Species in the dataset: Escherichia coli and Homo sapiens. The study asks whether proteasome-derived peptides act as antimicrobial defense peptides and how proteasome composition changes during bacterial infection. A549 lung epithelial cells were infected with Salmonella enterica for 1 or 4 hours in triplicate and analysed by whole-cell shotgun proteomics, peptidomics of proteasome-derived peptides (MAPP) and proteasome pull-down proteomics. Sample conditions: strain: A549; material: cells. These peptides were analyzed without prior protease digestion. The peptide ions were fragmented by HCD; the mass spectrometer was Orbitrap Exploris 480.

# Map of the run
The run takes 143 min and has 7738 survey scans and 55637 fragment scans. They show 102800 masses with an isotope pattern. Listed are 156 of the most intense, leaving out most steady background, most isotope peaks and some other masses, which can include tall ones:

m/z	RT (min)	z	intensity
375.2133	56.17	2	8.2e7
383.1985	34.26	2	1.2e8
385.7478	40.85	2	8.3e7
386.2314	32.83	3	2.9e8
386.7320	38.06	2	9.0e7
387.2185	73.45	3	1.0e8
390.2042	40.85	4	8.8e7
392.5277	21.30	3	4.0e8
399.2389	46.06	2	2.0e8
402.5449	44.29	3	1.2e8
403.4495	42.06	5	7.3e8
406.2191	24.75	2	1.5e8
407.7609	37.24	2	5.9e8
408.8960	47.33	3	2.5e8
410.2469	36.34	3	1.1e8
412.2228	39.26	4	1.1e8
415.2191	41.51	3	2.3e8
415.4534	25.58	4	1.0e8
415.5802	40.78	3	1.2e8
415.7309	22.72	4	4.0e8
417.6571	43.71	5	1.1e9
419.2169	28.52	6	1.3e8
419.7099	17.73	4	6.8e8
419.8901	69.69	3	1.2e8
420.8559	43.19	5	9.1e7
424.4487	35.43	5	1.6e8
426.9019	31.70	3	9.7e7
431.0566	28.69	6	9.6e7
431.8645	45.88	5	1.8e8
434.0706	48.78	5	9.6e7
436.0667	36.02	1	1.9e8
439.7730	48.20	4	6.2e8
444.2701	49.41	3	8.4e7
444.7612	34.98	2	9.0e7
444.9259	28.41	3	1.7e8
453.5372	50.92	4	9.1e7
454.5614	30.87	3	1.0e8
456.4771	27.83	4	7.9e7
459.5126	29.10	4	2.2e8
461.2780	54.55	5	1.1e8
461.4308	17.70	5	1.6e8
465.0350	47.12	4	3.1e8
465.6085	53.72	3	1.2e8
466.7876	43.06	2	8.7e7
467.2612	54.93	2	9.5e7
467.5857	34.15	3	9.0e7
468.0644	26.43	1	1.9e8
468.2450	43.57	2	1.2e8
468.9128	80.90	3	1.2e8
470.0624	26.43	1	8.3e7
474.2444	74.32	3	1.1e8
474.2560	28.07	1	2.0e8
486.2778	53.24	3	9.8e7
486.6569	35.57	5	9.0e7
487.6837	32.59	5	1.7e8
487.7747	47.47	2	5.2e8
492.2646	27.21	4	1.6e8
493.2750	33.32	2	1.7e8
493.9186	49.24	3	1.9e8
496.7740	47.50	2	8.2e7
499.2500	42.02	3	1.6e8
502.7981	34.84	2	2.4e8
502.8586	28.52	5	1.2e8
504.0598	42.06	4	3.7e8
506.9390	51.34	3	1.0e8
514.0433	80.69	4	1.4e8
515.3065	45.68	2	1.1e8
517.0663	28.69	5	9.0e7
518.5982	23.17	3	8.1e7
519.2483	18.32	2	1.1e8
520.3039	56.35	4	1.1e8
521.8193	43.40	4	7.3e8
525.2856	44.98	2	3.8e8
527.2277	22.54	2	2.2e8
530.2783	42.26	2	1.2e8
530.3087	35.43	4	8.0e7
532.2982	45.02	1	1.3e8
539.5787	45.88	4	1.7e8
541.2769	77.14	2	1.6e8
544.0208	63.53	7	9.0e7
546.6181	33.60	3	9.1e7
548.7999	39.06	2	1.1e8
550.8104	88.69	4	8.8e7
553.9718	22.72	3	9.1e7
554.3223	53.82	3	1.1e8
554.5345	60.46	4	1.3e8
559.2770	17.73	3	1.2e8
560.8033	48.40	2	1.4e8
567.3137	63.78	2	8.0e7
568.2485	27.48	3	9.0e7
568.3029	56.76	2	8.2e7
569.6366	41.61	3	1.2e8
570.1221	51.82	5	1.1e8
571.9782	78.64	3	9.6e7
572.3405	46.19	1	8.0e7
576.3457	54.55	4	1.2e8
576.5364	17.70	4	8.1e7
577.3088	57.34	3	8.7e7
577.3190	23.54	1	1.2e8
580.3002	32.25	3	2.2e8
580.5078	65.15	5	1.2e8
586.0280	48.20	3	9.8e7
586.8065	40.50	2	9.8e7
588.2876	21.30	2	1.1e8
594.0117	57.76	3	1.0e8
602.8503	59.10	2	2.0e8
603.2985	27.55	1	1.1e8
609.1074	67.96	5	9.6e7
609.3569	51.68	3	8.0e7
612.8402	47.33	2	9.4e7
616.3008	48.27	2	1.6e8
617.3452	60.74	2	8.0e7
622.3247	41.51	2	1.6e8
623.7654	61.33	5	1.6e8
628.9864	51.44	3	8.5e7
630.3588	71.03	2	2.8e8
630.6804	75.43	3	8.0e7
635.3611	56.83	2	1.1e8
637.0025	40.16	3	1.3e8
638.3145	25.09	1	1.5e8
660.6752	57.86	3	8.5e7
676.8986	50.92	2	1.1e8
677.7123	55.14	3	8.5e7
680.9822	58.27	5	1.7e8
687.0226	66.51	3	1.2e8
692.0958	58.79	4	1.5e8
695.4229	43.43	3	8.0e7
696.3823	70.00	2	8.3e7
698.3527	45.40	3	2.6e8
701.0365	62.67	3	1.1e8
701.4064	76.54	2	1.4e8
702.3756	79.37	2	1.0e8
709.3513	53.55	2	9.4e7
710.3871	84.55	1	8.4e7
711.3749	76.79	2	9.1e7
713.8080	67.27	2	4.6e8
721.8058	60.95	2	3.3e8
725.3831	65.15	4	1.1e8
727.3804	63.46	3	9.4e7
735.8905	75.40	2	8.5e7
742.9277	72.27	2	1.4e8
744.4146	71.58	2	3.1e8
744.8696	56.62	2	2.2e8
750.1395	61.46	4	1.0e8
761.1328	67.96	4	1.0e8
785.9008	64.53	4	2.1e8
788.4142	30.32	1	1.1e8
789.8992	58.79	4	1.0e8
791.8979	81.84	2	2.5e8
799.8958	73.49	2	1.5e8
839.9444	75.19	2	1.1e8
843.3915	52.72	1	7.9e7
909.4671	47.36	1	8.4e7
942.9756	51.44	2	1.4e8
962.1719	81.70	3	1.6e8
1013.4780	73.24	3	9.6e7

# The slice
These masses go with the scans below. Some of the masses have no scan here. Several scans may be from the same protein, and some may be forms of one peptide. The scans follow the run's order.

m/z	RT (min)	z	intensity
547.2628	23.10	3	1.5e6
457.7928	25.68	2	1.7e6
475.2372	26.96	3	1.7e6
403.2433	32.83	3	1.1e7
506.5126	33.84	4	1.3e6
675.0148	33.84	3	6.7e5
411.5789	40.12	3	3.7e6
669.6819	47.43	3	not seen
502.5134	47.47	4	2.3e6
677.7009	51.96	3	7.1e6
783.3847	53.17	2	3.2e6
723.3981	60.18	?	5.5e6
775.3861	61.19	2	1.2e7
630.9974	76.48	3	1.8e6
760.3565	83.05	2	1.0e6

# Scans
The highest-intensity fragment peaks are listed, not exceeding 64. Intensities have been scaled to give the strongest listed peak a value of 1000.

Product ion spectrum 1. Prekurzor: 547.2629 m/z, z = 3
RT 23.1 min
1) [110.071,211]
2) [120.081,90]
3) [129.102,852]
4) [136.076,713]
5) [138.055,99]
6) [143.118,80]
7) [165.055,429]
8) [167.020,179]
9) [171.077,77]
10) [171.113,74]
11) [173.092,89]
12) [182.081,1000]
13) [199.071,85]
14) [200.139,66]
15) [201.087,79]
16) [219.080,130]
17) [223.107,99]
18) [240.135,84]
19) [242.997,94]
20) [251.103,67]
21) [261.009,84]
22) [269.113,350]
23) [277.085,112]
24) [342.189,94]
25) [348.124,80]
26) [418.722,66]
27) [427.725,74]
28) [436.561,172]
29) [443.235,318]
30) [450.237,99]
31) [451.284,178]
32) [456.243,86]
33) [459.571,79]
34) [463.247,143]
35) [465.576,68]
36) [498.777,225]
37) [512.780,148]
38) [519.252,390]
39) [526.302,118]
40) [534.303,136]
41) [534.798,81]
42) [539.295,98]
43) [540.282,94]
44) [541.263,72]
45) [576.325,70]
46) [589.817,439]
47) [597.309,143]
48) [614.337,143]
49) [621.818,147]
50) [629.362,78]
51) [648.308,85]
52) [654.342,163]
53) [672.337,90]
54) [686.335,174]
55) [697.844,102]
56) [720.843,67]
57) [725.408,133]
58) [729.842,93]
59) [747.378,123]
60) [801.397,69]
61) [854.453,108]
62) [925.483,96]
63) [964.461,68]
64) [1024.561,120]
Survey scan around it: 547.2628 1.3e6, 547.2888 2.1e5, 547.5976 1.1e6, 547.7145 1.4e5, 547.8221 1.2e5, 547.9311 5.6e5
Peaks accounted for: {"y(1)": 182.081, "imm Y": 136.076, "y(2)": 269.113, "b(4)": 443.235, "b(13)^2": 686.335, "b(10)^2": 512.780, "b(12)^2": 621.818, "b(9)^2": 463.247, "b(6)": 597.309, "b(7)": 725.408, "AM[+15.9949] internal": 219.080, "b(10)": 1024.561, "M[+15.9949]E internal": 277.085, "b(8)": 854.453, "b(11)-18^2": 539.295, "b(9)": 925.483, "b(3)": 342.189, "b(5)": 540.282, "b(14)^2": 729.842, "EA-28 internal": 173.092, "AM[+15.9949]E internal": 348.124, "AV-28 internal": 143.118, "EA internal": 201.087, "AV internal": 171.113, "b(8)^2": 427.725, "precursor-18^3": 541.263, "b(14)-18^2": 720.843, "y(2)-18": 251.103, "b(8)-18^2": 418.722}
Ranked matches:
* ANRTPGKEAVAM[+15.9949]ESY, probability 99%

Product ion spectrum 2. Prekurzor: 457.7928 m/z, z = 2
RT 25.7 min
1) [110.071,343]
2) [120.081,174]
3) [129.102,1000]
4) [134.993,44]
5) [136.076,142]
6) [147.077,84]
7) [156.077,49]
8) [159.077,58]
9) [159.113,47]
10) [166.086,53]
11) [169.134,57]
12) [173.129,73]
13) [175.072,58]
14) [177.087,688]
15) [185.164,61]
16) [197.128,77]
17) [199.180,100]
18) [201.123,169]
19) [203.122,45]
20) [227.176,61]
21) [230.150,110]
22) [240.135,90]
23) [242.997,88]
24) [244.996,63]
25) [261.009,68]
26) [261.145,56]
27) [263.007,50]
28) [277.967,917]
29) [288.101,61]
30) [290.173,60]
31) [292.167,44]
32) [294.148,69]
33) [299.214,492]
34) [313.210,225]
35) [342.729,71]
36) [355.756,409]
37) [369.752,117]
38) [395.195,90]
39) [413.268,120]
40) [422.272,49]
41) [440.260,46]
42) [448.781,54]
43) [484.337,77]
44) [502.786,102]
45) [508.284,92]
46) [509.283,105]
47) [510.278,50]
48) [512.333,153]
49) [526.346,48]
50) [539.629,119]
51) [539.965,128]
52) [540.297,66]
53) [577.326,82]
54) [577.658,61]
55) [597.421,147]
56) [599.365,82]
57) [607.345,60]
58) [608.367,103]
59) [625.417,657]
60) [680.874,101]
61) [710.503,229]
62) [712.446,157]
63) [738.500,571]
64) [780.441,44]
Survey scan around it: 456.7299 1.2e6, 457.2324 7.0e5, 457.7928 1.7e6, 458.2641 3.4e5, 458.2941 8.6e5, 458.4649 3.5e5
Peaks accounted for: {"y(2)": 177.087, "b(5)": 625.417, "b(6)": 738.500, "a(6)": 710.503, "b(5)^2": 313.210, "b(4)": 512.333, "a(5)": 597.421, "b(3)": 413.268, "b(6)^2": 369.752, "a(4)": 484.337, "y(3)": 290.173, "y(2)-18": 159.077, "precursor-18^2": 448.781}
Ranked matches:
* KRQVLLSA, probability 55%
* GAKRVIISA, probability 10%
* other, probability 35%
The evidence is split between these peptides.

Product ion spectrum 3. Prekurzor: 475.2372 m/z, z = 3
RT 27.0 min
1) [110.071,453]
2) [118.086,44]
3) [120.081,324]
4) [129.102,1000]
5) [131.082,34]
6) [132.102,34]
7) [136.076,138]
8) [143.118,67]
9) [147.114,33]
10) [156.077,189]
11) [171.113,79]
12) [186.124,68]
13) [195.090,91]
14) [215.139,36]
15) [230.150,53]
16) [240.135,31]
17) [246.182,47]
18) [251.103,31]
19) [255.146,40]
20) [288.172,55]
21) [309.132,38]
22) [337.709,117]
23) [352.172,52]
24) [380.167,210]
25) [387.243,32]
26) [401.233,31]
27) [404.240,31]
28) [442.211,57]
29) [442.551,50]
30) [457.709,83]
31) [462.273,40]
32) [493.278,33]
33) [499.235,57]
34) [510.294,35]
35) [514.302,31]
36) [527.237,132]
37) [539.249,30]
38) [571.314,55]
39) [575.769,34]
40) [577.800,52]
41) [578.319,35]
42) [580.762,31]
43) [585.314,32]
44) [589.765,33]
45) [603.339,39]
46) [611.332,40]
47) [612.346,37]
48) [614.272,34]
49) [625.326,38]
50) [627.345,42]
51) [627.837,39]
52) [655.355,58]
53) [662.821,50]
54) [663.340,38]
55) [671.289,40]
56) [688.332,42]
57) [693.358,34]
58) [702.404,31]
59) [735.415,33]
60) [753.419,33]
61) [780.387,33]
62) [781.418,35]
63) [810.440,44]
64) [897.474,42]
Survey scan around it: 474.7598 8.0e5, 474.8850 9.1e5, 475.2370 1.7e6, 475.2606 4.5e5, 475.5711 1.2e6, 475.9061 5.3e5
Peaks accounted for: {"imm H": 110.071, "imm F": 120.081, "b(5)": 380.167, "imm Y": 136.076, "b(6)": 527.237, "b(2)": 195.090, "b(10)^2": 457.709, "GK internal": 186.124, "TK internal": 230.150, "y(11)-18^2": 577.800, "a(5)": 352.172, "y(2)": 246.182, "y(1)": 118.086, "y(7)": 810.440, "y(8)": 897.474, "b(8)": 671.289, "y(5)": 625.326, "b(4)": 309.132, "y(4)": 510.294, "b(7)": 614.272, "y(6)-18": 735.415, "b(12)^2": 589.765, "y(6)": 753.419, "b(12)-18^2": 580.762, "b(11)^2": 539.249}
Ranked matches:
* HGGGAFSGKDYTKV, probability 99%

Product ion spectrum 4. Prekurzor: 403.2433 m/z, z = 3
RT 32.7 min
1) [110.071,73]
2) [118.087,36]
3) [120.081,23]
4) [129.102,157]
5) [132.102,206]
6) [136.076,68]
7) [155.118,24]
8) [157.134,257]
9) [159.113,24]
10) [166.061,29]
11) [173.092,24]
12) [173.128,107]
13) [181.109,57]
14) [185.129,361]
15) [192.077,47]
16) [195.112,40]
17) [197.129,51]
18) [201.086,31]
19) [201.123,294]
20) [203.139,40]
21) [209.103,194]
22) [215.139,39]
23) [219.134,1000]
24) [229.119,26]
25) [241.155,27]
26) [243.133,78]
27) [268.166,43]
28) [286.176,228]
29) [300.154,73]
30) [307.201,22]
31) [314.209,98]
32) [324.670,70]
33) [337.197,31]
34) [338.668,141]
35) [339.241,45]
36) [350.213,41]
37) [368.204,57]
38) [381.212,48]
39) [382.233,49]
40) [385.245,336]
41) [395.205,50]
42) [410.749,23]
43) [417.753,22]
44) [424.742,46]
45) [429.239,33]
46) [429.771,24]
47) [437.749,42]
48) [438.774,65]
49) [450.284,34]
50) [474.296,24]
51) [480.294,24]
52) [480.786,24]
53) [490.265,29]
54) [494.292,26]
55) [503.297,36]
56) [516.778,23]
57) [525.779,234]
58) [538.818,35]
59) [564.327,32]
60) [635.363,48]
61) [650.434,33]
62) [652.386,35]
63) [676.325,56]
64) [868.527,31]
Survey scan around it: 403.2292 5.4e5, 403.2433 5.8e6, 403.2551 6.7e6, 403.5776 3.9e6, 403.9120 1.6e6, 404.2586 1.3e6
Peaks accounted for: {"y(1)": 132.102, "b(2)": 209.103, "y(2)-18": 243.133, "imm H": 110.071, "b(8)^2": 438.774, "a(2)": 181.109, "b(7)^2": 382.233, "b(6)": 635.363, "b(10)^2": 538.818, "b(4)": 450.284, "b(5)": 564.327, "b(3)": 337.197, "b(9)^2": 474.296, "b(8)-18^2": 429.771}
Ranked matches:
* AHKLNAKLAEL, probability 99%

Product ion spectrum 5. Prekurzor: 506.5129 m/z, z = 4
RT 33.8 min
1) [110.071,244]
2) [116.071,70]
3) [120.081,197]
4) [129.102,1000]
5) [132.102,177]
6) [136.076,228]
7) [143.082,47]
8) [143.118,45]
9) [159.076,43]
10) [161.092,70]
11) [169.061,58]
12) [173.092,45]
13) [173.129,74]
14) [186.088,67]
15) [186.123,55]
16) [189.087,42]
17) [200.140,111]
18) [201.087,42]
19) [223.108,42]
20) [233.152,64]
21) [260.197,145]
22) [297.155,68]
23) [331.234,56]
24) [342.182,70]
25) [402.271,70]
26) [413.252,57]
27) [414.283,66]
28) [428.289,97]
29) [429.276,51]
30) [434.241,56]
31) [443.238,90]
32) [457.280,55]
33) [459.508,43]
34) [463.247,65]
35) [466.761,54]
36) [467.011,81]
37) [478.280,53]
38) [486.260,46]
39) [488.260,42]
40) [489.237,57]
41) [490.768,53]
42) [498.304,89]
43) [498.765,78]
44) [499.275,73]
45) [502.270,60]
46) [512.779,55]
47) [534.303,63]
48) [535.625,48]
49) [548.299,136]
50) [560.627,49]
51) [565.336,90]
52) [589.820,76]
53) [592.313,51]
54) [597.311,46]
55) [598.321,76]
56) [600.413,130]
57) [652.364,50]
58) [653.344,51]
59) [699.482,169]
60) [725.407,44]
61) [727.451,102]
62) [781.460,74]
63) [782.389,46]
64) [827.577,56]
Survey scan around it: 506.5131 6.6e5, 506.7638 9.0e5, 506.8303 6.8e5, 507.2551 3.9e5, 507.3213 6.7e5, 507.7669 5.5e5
Relative to scan 1, the neutral mass is about 383.26 Da heavier. Recurring here: scan 1's b(4), b(6), b(7), b(9)^2 and b(10)^2. Moved by the same mass: that scan's y(1) to 565.336 (y(5) here), y(2) to 652.364 (y(6) here).
Peaks accounted for: {"imm Y": 136.076, "y(1)": 132.102, "b(11)^2": 548.299, "y(5)": 565.336, "b(4)": 443.238, "y(4)": 402.271, "b(2)": 186.088, "b(9)^2": 463.247, "b(2)-17": 169.061, "y(3)": 331.234, "YAKA internal": 434.241, "b(10)^2": 512.779, "y(6)": 652.364, "b(6)": 597.311, "y(15)-17^2": 782.389, "b(7)": 725.407}
Ranked matches:
* ANRTPGKEAVAM[+15.9949]ESYAKAL, probability 99%

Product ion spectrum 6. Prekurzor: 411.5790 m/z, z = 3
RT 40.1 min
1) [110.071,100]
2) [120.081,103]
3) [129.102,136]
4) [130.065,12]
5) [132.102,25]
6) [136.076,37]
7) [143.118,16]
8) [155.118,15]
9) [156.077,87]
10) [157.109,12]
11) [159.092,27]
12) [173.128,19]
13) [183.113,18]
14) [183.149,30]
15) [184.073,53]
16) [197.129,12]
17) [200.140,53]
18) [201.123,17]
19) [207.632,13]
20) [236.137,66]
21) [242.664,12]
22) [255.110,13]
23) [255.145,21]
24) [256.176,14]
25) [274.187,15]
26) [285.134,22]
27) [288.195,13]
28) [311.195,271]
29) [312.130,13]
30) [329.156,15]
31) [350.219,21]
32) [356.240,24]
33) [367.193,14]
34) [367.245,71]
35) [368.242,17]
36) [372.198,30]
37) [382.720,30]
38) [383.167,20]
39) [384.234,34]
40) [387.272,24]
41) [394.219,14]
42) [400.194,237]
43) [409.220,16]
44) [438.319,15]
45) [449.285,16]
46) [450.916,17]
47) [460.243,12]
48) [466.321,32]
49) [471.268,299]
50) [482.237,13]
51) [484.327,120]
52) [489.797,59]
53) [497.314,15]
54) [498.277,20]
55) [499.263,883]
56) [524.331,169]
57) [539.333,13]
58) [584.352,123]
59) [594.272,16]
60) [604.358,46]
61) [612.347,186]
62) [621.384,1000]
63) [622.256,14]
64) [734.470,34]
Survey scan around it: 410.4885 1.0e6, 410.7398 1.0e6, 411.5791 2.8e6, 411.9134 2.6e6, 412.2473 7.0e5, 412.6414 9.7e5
Peaks accounted for: {"y(5)": 621.384, "b(5)": 499.263, "a(5)": 471.268, "y(5)^2": 311.195, "b(4)": 400.194, "b(6)": 612.347, "y(4)": 524.331, "a(6)": 584.352, "imm H": 110.071, "y(1)": 156.077, "PIR internal": 367.245, "b(9)^2": 489.797, "y(5)-17": 604.358, "y(6)": 734.470, "RGAV internal": 384.234, "a(4)": 372.198, "y(2)": 255.145, "b(4)-17": 383.167, "b(3)": 329.156, "y(3)-17": 394.219, "RV internal": 256.176, "b(10)^2": 539.333, "b(2)-17": 255.110, "b(3)-17": 312.130, "b(5)-17": 482.237}
Ranked matches:
* DRGAVLPIRVH, probability 99%

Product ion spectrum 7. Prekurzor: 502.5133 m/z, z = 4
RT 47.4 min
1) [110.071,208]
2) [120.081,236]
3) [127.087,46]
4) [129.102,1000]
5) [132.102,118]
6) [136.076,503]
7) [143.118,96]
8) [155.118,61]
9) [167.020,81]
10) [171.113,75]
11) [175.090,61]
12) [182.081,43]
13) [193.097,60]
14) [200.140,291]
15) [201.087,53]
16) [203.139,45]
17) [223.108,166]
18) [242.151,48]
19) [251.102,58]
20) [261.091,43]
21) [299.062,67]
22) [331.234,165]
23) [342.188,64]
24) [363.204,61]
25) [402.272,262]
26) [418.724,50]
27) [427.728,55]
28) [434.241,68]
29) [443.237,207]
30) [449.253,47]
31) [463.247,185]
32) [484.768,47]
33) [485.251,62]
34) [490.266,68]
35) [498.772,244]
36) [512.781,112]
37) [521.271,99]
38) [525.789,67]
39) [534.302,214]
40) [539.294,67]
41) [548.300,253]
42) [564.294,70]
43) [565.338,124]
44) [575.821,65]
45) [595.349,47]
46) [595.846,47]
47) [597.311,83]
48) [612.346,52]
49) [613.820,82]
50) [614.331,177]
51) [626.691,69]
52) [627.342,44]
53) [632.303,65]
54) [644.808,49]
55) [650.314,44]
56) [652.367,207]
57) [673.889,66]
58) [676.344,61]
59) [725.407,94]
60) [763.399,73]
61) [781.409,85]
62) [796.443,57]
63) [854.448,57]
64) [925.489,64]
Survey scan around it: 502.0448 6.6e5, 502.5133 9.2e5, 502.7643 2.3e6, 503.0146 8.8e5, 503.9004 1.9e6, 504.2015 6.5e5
Against scan 5, this peptide measures about 16.00 Da lighter. The peaks in common include scan 5's b(9)^2, b(10)^2, b(11)^2, y(1), y(3), y(4), y(5) and y(6).
Peaks accounted for: {"imm Y": 136.076, "AK internal": 200.140, "y(4)": 402.272, "b(11)^2": 548.300, "y(6)": 652.367, "b(4)": 443.237, "b(9)^2": 463.247, "SY-28 internal": 223.108, "y(3)": 331.234, "y(5)": 565.338, "y(1)": 132.102, "b(10)^2": 512.781, "AV-28 internal": 143.118, "b(7)": 725.407, "y(7)": 781.409, "b(6)": 597.311, "b(12)^2": 613.820, "AV internal": 171.113, "y(7)-18": 763.399, "YAKA internal": 434.241, "b(11)-18^2": 539.294, "b(9)": 925.489, "b(3)": 342.188, "b(7)^2": 363.204, "SY internal": 251.102, "b(8)": 854.448, "b(8)^2": 427.728, "EA internal": 201.087, "b(8)-18^2": 418.724, "AVA internal": 242.151, "y(2)": 203.139, "ME internal": 261.091}
Ranked matches:
* ANRTPGKEAVAMESYAKAL, probability 99%

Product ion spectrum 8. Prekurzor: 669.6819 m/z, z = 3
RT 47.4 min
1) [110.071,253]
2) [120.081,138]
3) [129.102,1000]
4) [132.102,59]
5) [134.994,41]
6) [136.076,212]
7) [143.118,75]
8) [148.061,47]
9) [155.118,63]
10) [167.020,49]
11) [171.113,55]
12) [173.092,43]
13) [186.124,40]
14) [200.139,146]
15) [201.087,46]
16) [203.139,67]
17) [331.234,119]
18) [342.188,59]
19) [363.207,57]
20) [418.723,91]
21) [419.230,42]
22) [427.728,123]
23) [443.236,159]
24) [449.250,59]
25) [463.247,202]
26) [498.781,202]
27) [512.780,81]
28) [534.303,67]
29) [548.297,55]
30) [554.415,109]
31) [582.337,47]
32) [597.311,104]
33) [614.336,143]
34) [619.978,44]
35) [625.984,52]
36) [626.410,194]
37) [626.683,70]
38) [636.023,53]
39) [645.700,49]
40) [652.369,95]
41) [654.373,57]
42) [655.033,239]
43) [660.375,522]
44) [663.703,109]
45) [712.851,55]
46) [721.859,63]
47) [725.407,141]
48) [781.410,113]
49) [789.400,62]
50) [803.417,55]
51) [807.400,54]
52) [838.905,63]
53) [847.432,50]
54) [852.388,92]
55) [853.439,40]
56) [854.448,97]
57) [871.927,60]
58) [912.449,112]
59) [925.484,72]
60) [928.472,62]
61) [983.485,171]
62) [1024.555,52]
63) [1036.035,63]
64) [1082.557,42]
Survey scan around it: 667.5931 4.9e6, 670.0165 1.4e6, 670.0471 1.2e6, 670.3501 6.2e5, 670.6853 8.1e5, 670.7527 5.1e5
Same neutral mass as scan 7, in a different charge state and at about the same time. Shared peaks include that scan's b(9)^2, b(10)^2, b(11)^2, y(1), y(2), y(3), y(6) and y(7).
Peaks accounted for: {"imm Y": 136.076, "b(9)^2": 463.247, "y(9)": 983.485, "b(4)": 443.236, "b(7)": 725.407, "b(8)^2": 427.728, "y(3)": 331.234, "y(7)": 781.410, "y(8)": 912.449, "b(6)": 597.311, "b(8)": 854.448, "y(6)": 652.369, "b(8)-18^2": 418.723, "b(10)^2": 512.780, "b(9)": 925.484, "y(2)": 203.139, "b(14)^2": 721.859, "b(16)^2": 838.905, "b(3)": 342.188, "y(1)": 132.102, "b(7)^2": 363.207, "b(14)-18^2": 712.851, "b(11)^2": 548.297, "b(10)": 1024.555, "y(10)": 1082.557}
Ranked matches:
* ANRTPGKEAVAMESYAKAL, probability 99%

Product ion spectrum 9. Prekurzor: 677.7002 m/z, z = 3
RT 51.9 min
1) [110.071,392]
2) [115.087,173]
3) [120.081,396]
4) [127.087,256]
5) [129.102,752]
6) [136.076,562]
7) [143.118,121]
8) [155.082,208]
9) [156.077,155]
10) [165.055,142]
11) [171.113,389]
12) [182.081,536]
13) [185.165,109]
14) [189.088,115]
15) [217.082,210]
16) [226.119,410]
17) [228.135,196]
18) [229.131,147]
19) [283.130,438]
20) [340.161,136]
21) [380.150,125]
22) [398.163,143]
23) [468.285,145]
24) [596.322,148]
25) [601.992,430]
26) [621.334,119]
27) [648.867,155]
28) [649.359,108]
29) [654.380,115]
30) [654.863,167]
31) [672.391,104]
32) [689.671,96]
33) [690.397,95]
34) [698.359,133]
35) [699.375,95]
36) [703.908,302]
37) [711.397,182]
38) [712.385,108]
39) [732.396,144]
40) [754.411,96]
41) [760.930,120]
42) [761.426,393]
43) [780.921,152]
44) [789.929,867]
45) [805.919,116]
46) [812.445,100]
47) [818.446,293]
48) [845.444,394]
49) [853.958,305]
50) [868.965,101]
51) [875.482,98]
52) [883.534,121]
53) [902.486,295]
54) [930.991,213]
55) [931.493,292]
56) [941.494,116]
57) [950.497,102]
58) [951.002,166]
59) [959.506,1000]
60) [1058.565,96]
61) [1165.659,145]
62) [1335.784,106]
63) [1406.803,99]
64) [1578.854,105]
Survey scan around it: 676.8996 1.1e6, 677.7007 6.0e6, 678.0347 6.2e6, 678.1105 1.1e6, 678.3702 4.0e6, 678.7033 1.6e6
Peaks accounted for: {"y(19)^2": 959.506, "y(15)^2": 789.929, "imm Y": 136.076, "y(1)": 182.081, "y(2)": 283.130, "y(17)^3": 601.992, "PQ internal": 226.119, "y(16)-17^2": 845.444, "b(2)": 171.113, "y(16)^2": 853.958, "y(13)^2": 703.908, "y(17)^2": 902.486, "y(18)^2 M+1": 931.493, "GP-28 internal": 127.087, "y(18)^2": 930.991, "DT internal": 217.082, "GP internal": 155.082, "b(3)": 228.135, "b(15)^2": 711.397, "y(19)-17^2": 951.002, "y(15)-18^2": 780.921, "y(10)": 1165.659, "GGPQ internal": 340.161, "y(3)-18": 380.150, "a(2)": 143.118, "DT-28 internal": 189.088, "y(15)": 1578.854, "y(19)-18^2": 950.497, "y(13)": 1406.803}
Ranked matches:
* IGGPQGDAGLTGRKIIVDTY, probability 99%

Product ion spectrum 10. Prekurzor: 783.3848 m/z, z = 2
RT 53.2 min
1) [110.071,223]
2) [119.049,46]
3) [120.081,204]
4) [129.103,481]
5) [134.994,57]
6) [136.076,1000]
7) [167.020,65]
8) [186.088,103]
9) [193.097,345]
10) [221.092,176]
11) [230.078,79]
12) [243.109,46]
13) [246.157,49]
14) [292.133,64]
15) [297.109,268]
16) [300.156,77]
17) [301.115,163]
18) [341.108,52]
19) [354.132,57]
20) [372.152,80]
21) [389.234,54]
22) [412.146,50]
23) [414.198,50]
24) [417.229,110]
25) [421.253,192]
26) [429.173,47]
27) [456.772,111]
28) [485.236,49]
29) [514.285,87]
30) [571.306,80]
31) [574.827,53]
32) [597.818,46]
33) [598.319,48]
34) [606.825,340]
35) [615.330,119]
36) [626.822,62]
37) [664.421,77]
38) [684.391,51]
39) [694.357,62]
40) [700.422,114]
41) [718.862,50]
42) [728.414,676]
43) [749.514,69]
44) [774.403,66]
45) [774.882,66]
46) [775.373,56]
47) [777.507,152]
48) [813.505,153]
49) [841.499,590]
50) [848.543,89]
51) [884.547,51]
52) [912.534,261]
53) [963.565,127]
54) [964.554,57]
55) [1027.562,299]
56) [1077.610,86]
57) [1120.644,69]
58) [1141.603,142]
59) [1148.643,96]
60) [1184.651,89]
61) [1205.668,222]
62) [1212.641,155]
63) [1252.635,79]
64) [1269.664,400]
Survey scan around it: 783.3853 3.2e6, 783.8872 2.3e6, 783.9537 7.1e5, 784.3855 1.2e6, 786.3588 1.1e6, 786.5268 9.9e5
Peaks accounted for: {"imm Y": 136.076, "b(6)": 728.414, "b(7)": 841.499, "b(12)": 1269.664, "GY-28 internal": 193.097, "b(11)^2": 606.825, "b(9)": 1027.562, "y(2)": 297.109, "b(8)": 912.534, "b(12)-64": 1205.668, "b(7)^2": 421.253, "GY internal": 221.092, "ADN internal": 301.115, "b(11)": 1212.641, "a(7)": 813.505, "b(10)": 1141.603, "b(9)-64": 963.565, "b(5)": 615.330, "a(6)": 700.422, "b(8)^2": 456.772, "b(3)": 417.229, "NA internal": 186.088, "b(11)-64": 1148.643, "a(11)": 1184.651, "b(4)": 514.285, "b(10)-64": 1077.610, "b(10)^2": 571.306, "ADNA internal": 372.152, "DN internal": 230.078, "b(12)-17": 1252.635, "IAD internal": 300.156, "b(12)-17^2": 626.822, "y(3)": 354.132, "a(3)": 389.234, "IADN internal": 414.198, "b(11)-18^2 M+1": 598.319, "NAG internal": 243.109, "b(11)-18^2": 597.818}
Ranked matches:
* RM[+15.9949]LPTIIADNAGYD, probability 99%

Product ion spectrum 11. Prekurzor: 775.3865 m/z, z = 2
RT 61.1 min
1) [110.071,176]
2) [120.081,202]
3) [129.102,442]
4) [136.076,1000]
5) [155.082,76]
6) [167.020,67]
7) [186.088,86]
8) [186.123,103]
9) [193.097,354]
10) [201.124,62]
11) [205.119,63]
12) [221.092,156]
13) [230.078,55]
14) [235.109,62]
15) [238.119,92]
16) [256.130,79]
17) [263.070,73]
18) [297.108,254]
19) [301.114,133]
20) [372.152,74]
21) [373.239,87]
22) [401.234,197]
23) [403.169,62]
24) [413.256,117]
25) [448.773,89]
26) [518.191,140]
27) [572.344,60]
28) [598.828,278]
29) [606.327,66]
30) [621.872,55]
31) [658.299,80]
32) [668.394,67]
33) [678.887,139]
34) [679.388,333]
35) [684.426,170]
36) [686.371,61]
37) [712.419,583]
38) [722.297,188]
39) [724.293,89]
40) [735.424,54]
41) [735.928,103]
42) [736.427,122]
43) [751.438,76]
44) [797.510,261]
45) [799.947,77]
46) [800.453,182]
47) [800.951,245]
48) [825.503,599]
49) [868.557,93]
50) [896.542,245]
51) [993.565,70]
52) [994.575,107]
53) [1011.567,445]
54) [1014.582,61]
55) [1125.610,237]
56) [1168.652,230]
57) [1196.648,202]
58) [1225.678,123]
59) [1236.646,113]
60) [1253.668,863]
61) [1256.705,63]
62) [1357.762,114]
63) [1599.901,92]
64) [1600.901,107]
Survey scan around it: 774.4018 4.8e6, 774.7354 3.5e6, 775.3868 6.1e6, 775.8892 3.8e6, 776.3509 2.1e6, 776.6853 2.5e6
Compared with scan 10, this peptide measures about 16.00 Da lighter. The peaks in common include that scan's y(2). Moved by the same mass, divided by the ion's charge: scan 10's b(3) to 401.234, b(6) to 712.419, b(7) to 825.503, b(7)^2 to 413.256, b(8) to 896.542.
Peaks accounted for: {"imm Y": 136.076, "b(12)": 1253.668, "b(7)": 825.503, "b(6)": 712.419, "b(9)": 1011.567, "GY-28 internal": 193.097, "b(11)^2": 598.828, "a(7)": 797.510, "y(2)": 297.108, "b(8)": 896.542, "b(10)": 1125.610, "a(11)": 1168.652, "b(11)": 1196.648, "b(3)": 401.234, "a(6)": 684.426, "GY internal": 221.092, "ADN internal": 301.114, "a(12)": 1225.678, "b(7)^2": 413.256, "b(12)-17": 1236.646, "b(8)^2": 448.773, "a(3)": 373.239, "NA internal": 186.088, "ADNA internal": 372.152, "b(9)-18": 993.565, "DN internal": 230.078}
Ranked matches:
* RMLPTIIADNAGYD, probability 99%

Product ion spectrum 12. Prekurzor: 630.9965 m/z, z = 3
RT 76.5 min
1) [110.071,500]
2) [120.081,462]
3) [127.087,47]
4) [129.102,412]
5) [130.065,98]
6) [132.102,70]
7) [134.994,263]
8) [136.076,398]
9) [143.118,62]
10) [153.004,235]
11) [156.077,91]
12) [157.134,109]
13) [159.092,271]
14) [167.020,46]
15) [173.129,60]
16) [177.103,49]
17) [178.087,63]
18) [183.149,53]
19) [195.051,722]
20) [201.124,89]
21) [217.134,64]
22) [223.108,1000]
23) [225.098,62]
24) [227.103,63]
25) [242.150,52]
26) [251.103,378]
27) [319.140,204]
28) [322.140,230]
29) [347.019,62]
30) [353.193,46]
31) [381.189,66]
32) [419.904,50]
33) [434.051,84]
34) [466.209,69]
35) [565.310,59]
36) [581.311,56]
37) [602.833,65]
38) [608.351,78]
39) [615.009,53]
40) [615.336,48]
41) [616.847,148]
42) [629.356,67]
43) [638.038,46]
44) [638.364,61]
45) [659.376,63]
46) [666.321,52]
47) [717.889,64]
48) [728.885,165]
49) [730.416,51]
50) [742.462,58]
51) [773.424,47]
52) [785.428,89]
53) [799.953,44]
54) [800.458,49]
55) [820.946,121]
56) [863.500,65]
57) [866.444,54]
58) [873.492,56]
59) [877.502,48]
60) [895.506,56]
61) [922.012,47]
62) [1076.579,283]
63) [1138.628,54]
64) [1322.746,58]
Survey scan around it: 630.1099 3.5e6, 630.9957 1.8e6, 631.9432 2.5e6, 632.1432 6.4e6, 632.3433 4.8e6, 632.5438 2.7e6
Peaks accounted for: {"a(2)": 223.108, "imm H": 110.071, "imm F": 120.081, "imm Y": 136.076, "b(2)": 251.103, "y(9)": 1076.579, "b(3)": 322.140, "y(2)": 319.140, "y(13)^2": 728.885, "y(15)^2": 820.946, "y(14)^2": 785.428, "LS internal": 201.124, "y(3)": 466.209, "GVSH internal": 381.189, "SH internal": 225.098, "LS-28 internal": 173.129, "y(7)": 866.444, "AIG internal": 242.150, "y(5)": 666.321}
Ranked matches:
* SYAIGVSHPLSISIFHY, probability 99%

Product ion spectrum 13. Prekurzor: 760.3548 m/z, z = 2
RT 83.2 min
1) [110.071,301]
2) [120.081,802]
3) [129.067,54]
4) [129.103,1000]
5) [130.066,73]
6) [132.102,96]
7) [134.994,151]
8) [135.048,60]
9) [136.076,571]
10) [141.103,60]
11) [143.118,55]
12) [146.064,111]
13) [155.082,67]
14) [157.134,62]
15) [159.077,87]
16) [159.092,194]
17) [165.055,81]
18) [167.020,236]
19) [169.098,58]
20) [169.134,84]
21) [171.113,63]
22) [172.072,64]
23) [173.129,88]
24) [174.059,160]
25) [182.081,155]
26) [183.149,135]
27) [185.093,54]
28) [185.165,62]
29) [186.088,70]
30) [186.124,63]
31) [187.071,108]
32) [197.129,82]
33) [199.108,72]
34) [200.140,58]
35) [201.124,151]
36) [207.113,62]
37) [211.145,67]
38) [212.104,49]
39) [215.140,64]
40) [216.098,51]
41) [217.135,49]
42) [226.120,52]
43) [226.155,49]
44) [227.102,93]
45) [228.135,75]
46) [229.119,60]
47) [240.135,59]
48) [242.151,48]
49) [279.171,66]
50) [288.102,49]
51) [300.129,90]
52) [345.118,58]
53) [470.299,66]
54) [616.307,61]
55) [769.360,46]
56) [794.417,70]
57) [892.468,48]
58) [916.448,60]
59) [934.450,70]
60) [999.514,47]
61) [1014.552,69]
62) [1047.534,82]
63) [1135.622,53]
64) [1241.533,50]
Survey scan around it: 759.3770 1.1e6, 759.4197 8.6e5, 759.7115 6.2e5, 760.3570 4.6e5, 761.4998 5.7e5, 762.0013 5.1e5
Peaks accounted for: {"imm F": 120.081, "imm H": 110.071, "b(1)": 174.059, "a(1)": 146.064, "y(1)": 132.102, "NGQ internal": 300.129, "y(9)": 1047.534, "y(8)": 934.450, "y(2)": 279.171, "y(5)": 616.307, "y(8)-18": 916.448, "b(3)": 345.118, "b(11)": 1241.533, "b(2)": 288.102}
Ranked matches:
* [+42.0106]-MNGQLNGFHEAFI, probability 99%

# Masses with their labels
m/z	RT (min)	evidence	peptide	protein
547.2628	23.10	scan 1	ANRTPGKEAVAM[+15.9949]ESY	CCT2
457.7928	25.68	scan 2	KRQVLLSA (uncertain)	CCT2, if the peptide is right
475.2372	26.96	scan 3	HGGGAFSGKDYTKV	MAT2A (or a close relative)
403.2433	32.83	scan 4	AHKLNAKLAEL	MAT2A
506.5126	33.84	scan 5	ANRTPGKEAVAM[+15.9949]ESYAKAL	CCT2
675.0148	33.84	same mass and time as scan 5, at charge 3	ANRTPGKEAVAM[+15.9949]ESYAKAL	CCT2
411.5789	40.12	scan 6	DRGAVLPIRVH	MAT2A
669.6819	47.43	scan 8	ANRTPGKEAVAMESYAKAL	CCT2
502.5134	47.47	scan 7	ANRTPGKEAVAMESYAKAL	CCT2
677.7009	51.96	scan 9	IGGPQGDAGLTGRKIIVDTY	MAT2A
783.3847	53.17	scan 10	RM[+15.9949]LPTIIADNAGYD	CCT2
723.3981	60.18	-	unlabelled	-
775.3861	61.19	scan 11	RMLPTIIADNAGYD	CCT2
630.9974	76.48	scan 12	SYAIGVSHPLSISIFHY	MAT2A
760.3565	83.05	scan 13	[+42.0106]-MNGQLNGFHEAFI	MAT2A

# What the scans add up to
- Scans 1, 5, 7, 8, 10 and 11: 3 peptides of T-complex protein 1 subunit beta (CCT2, P78371). These scans cover residues 425-457 of its 535 residues. Scan 2 may belong here too.
- Scans 3, 4, 6, 9, 12 and 13: 6 peptides of S-adenosylmethionine synthase isoform type-2 (MAT2A, P31153). These scans cover residues 1-13, 157-167, 191-201, 252-271, 277-290 and 319-335 of its 395 residues. 1 of the peptides could also come from a close relative.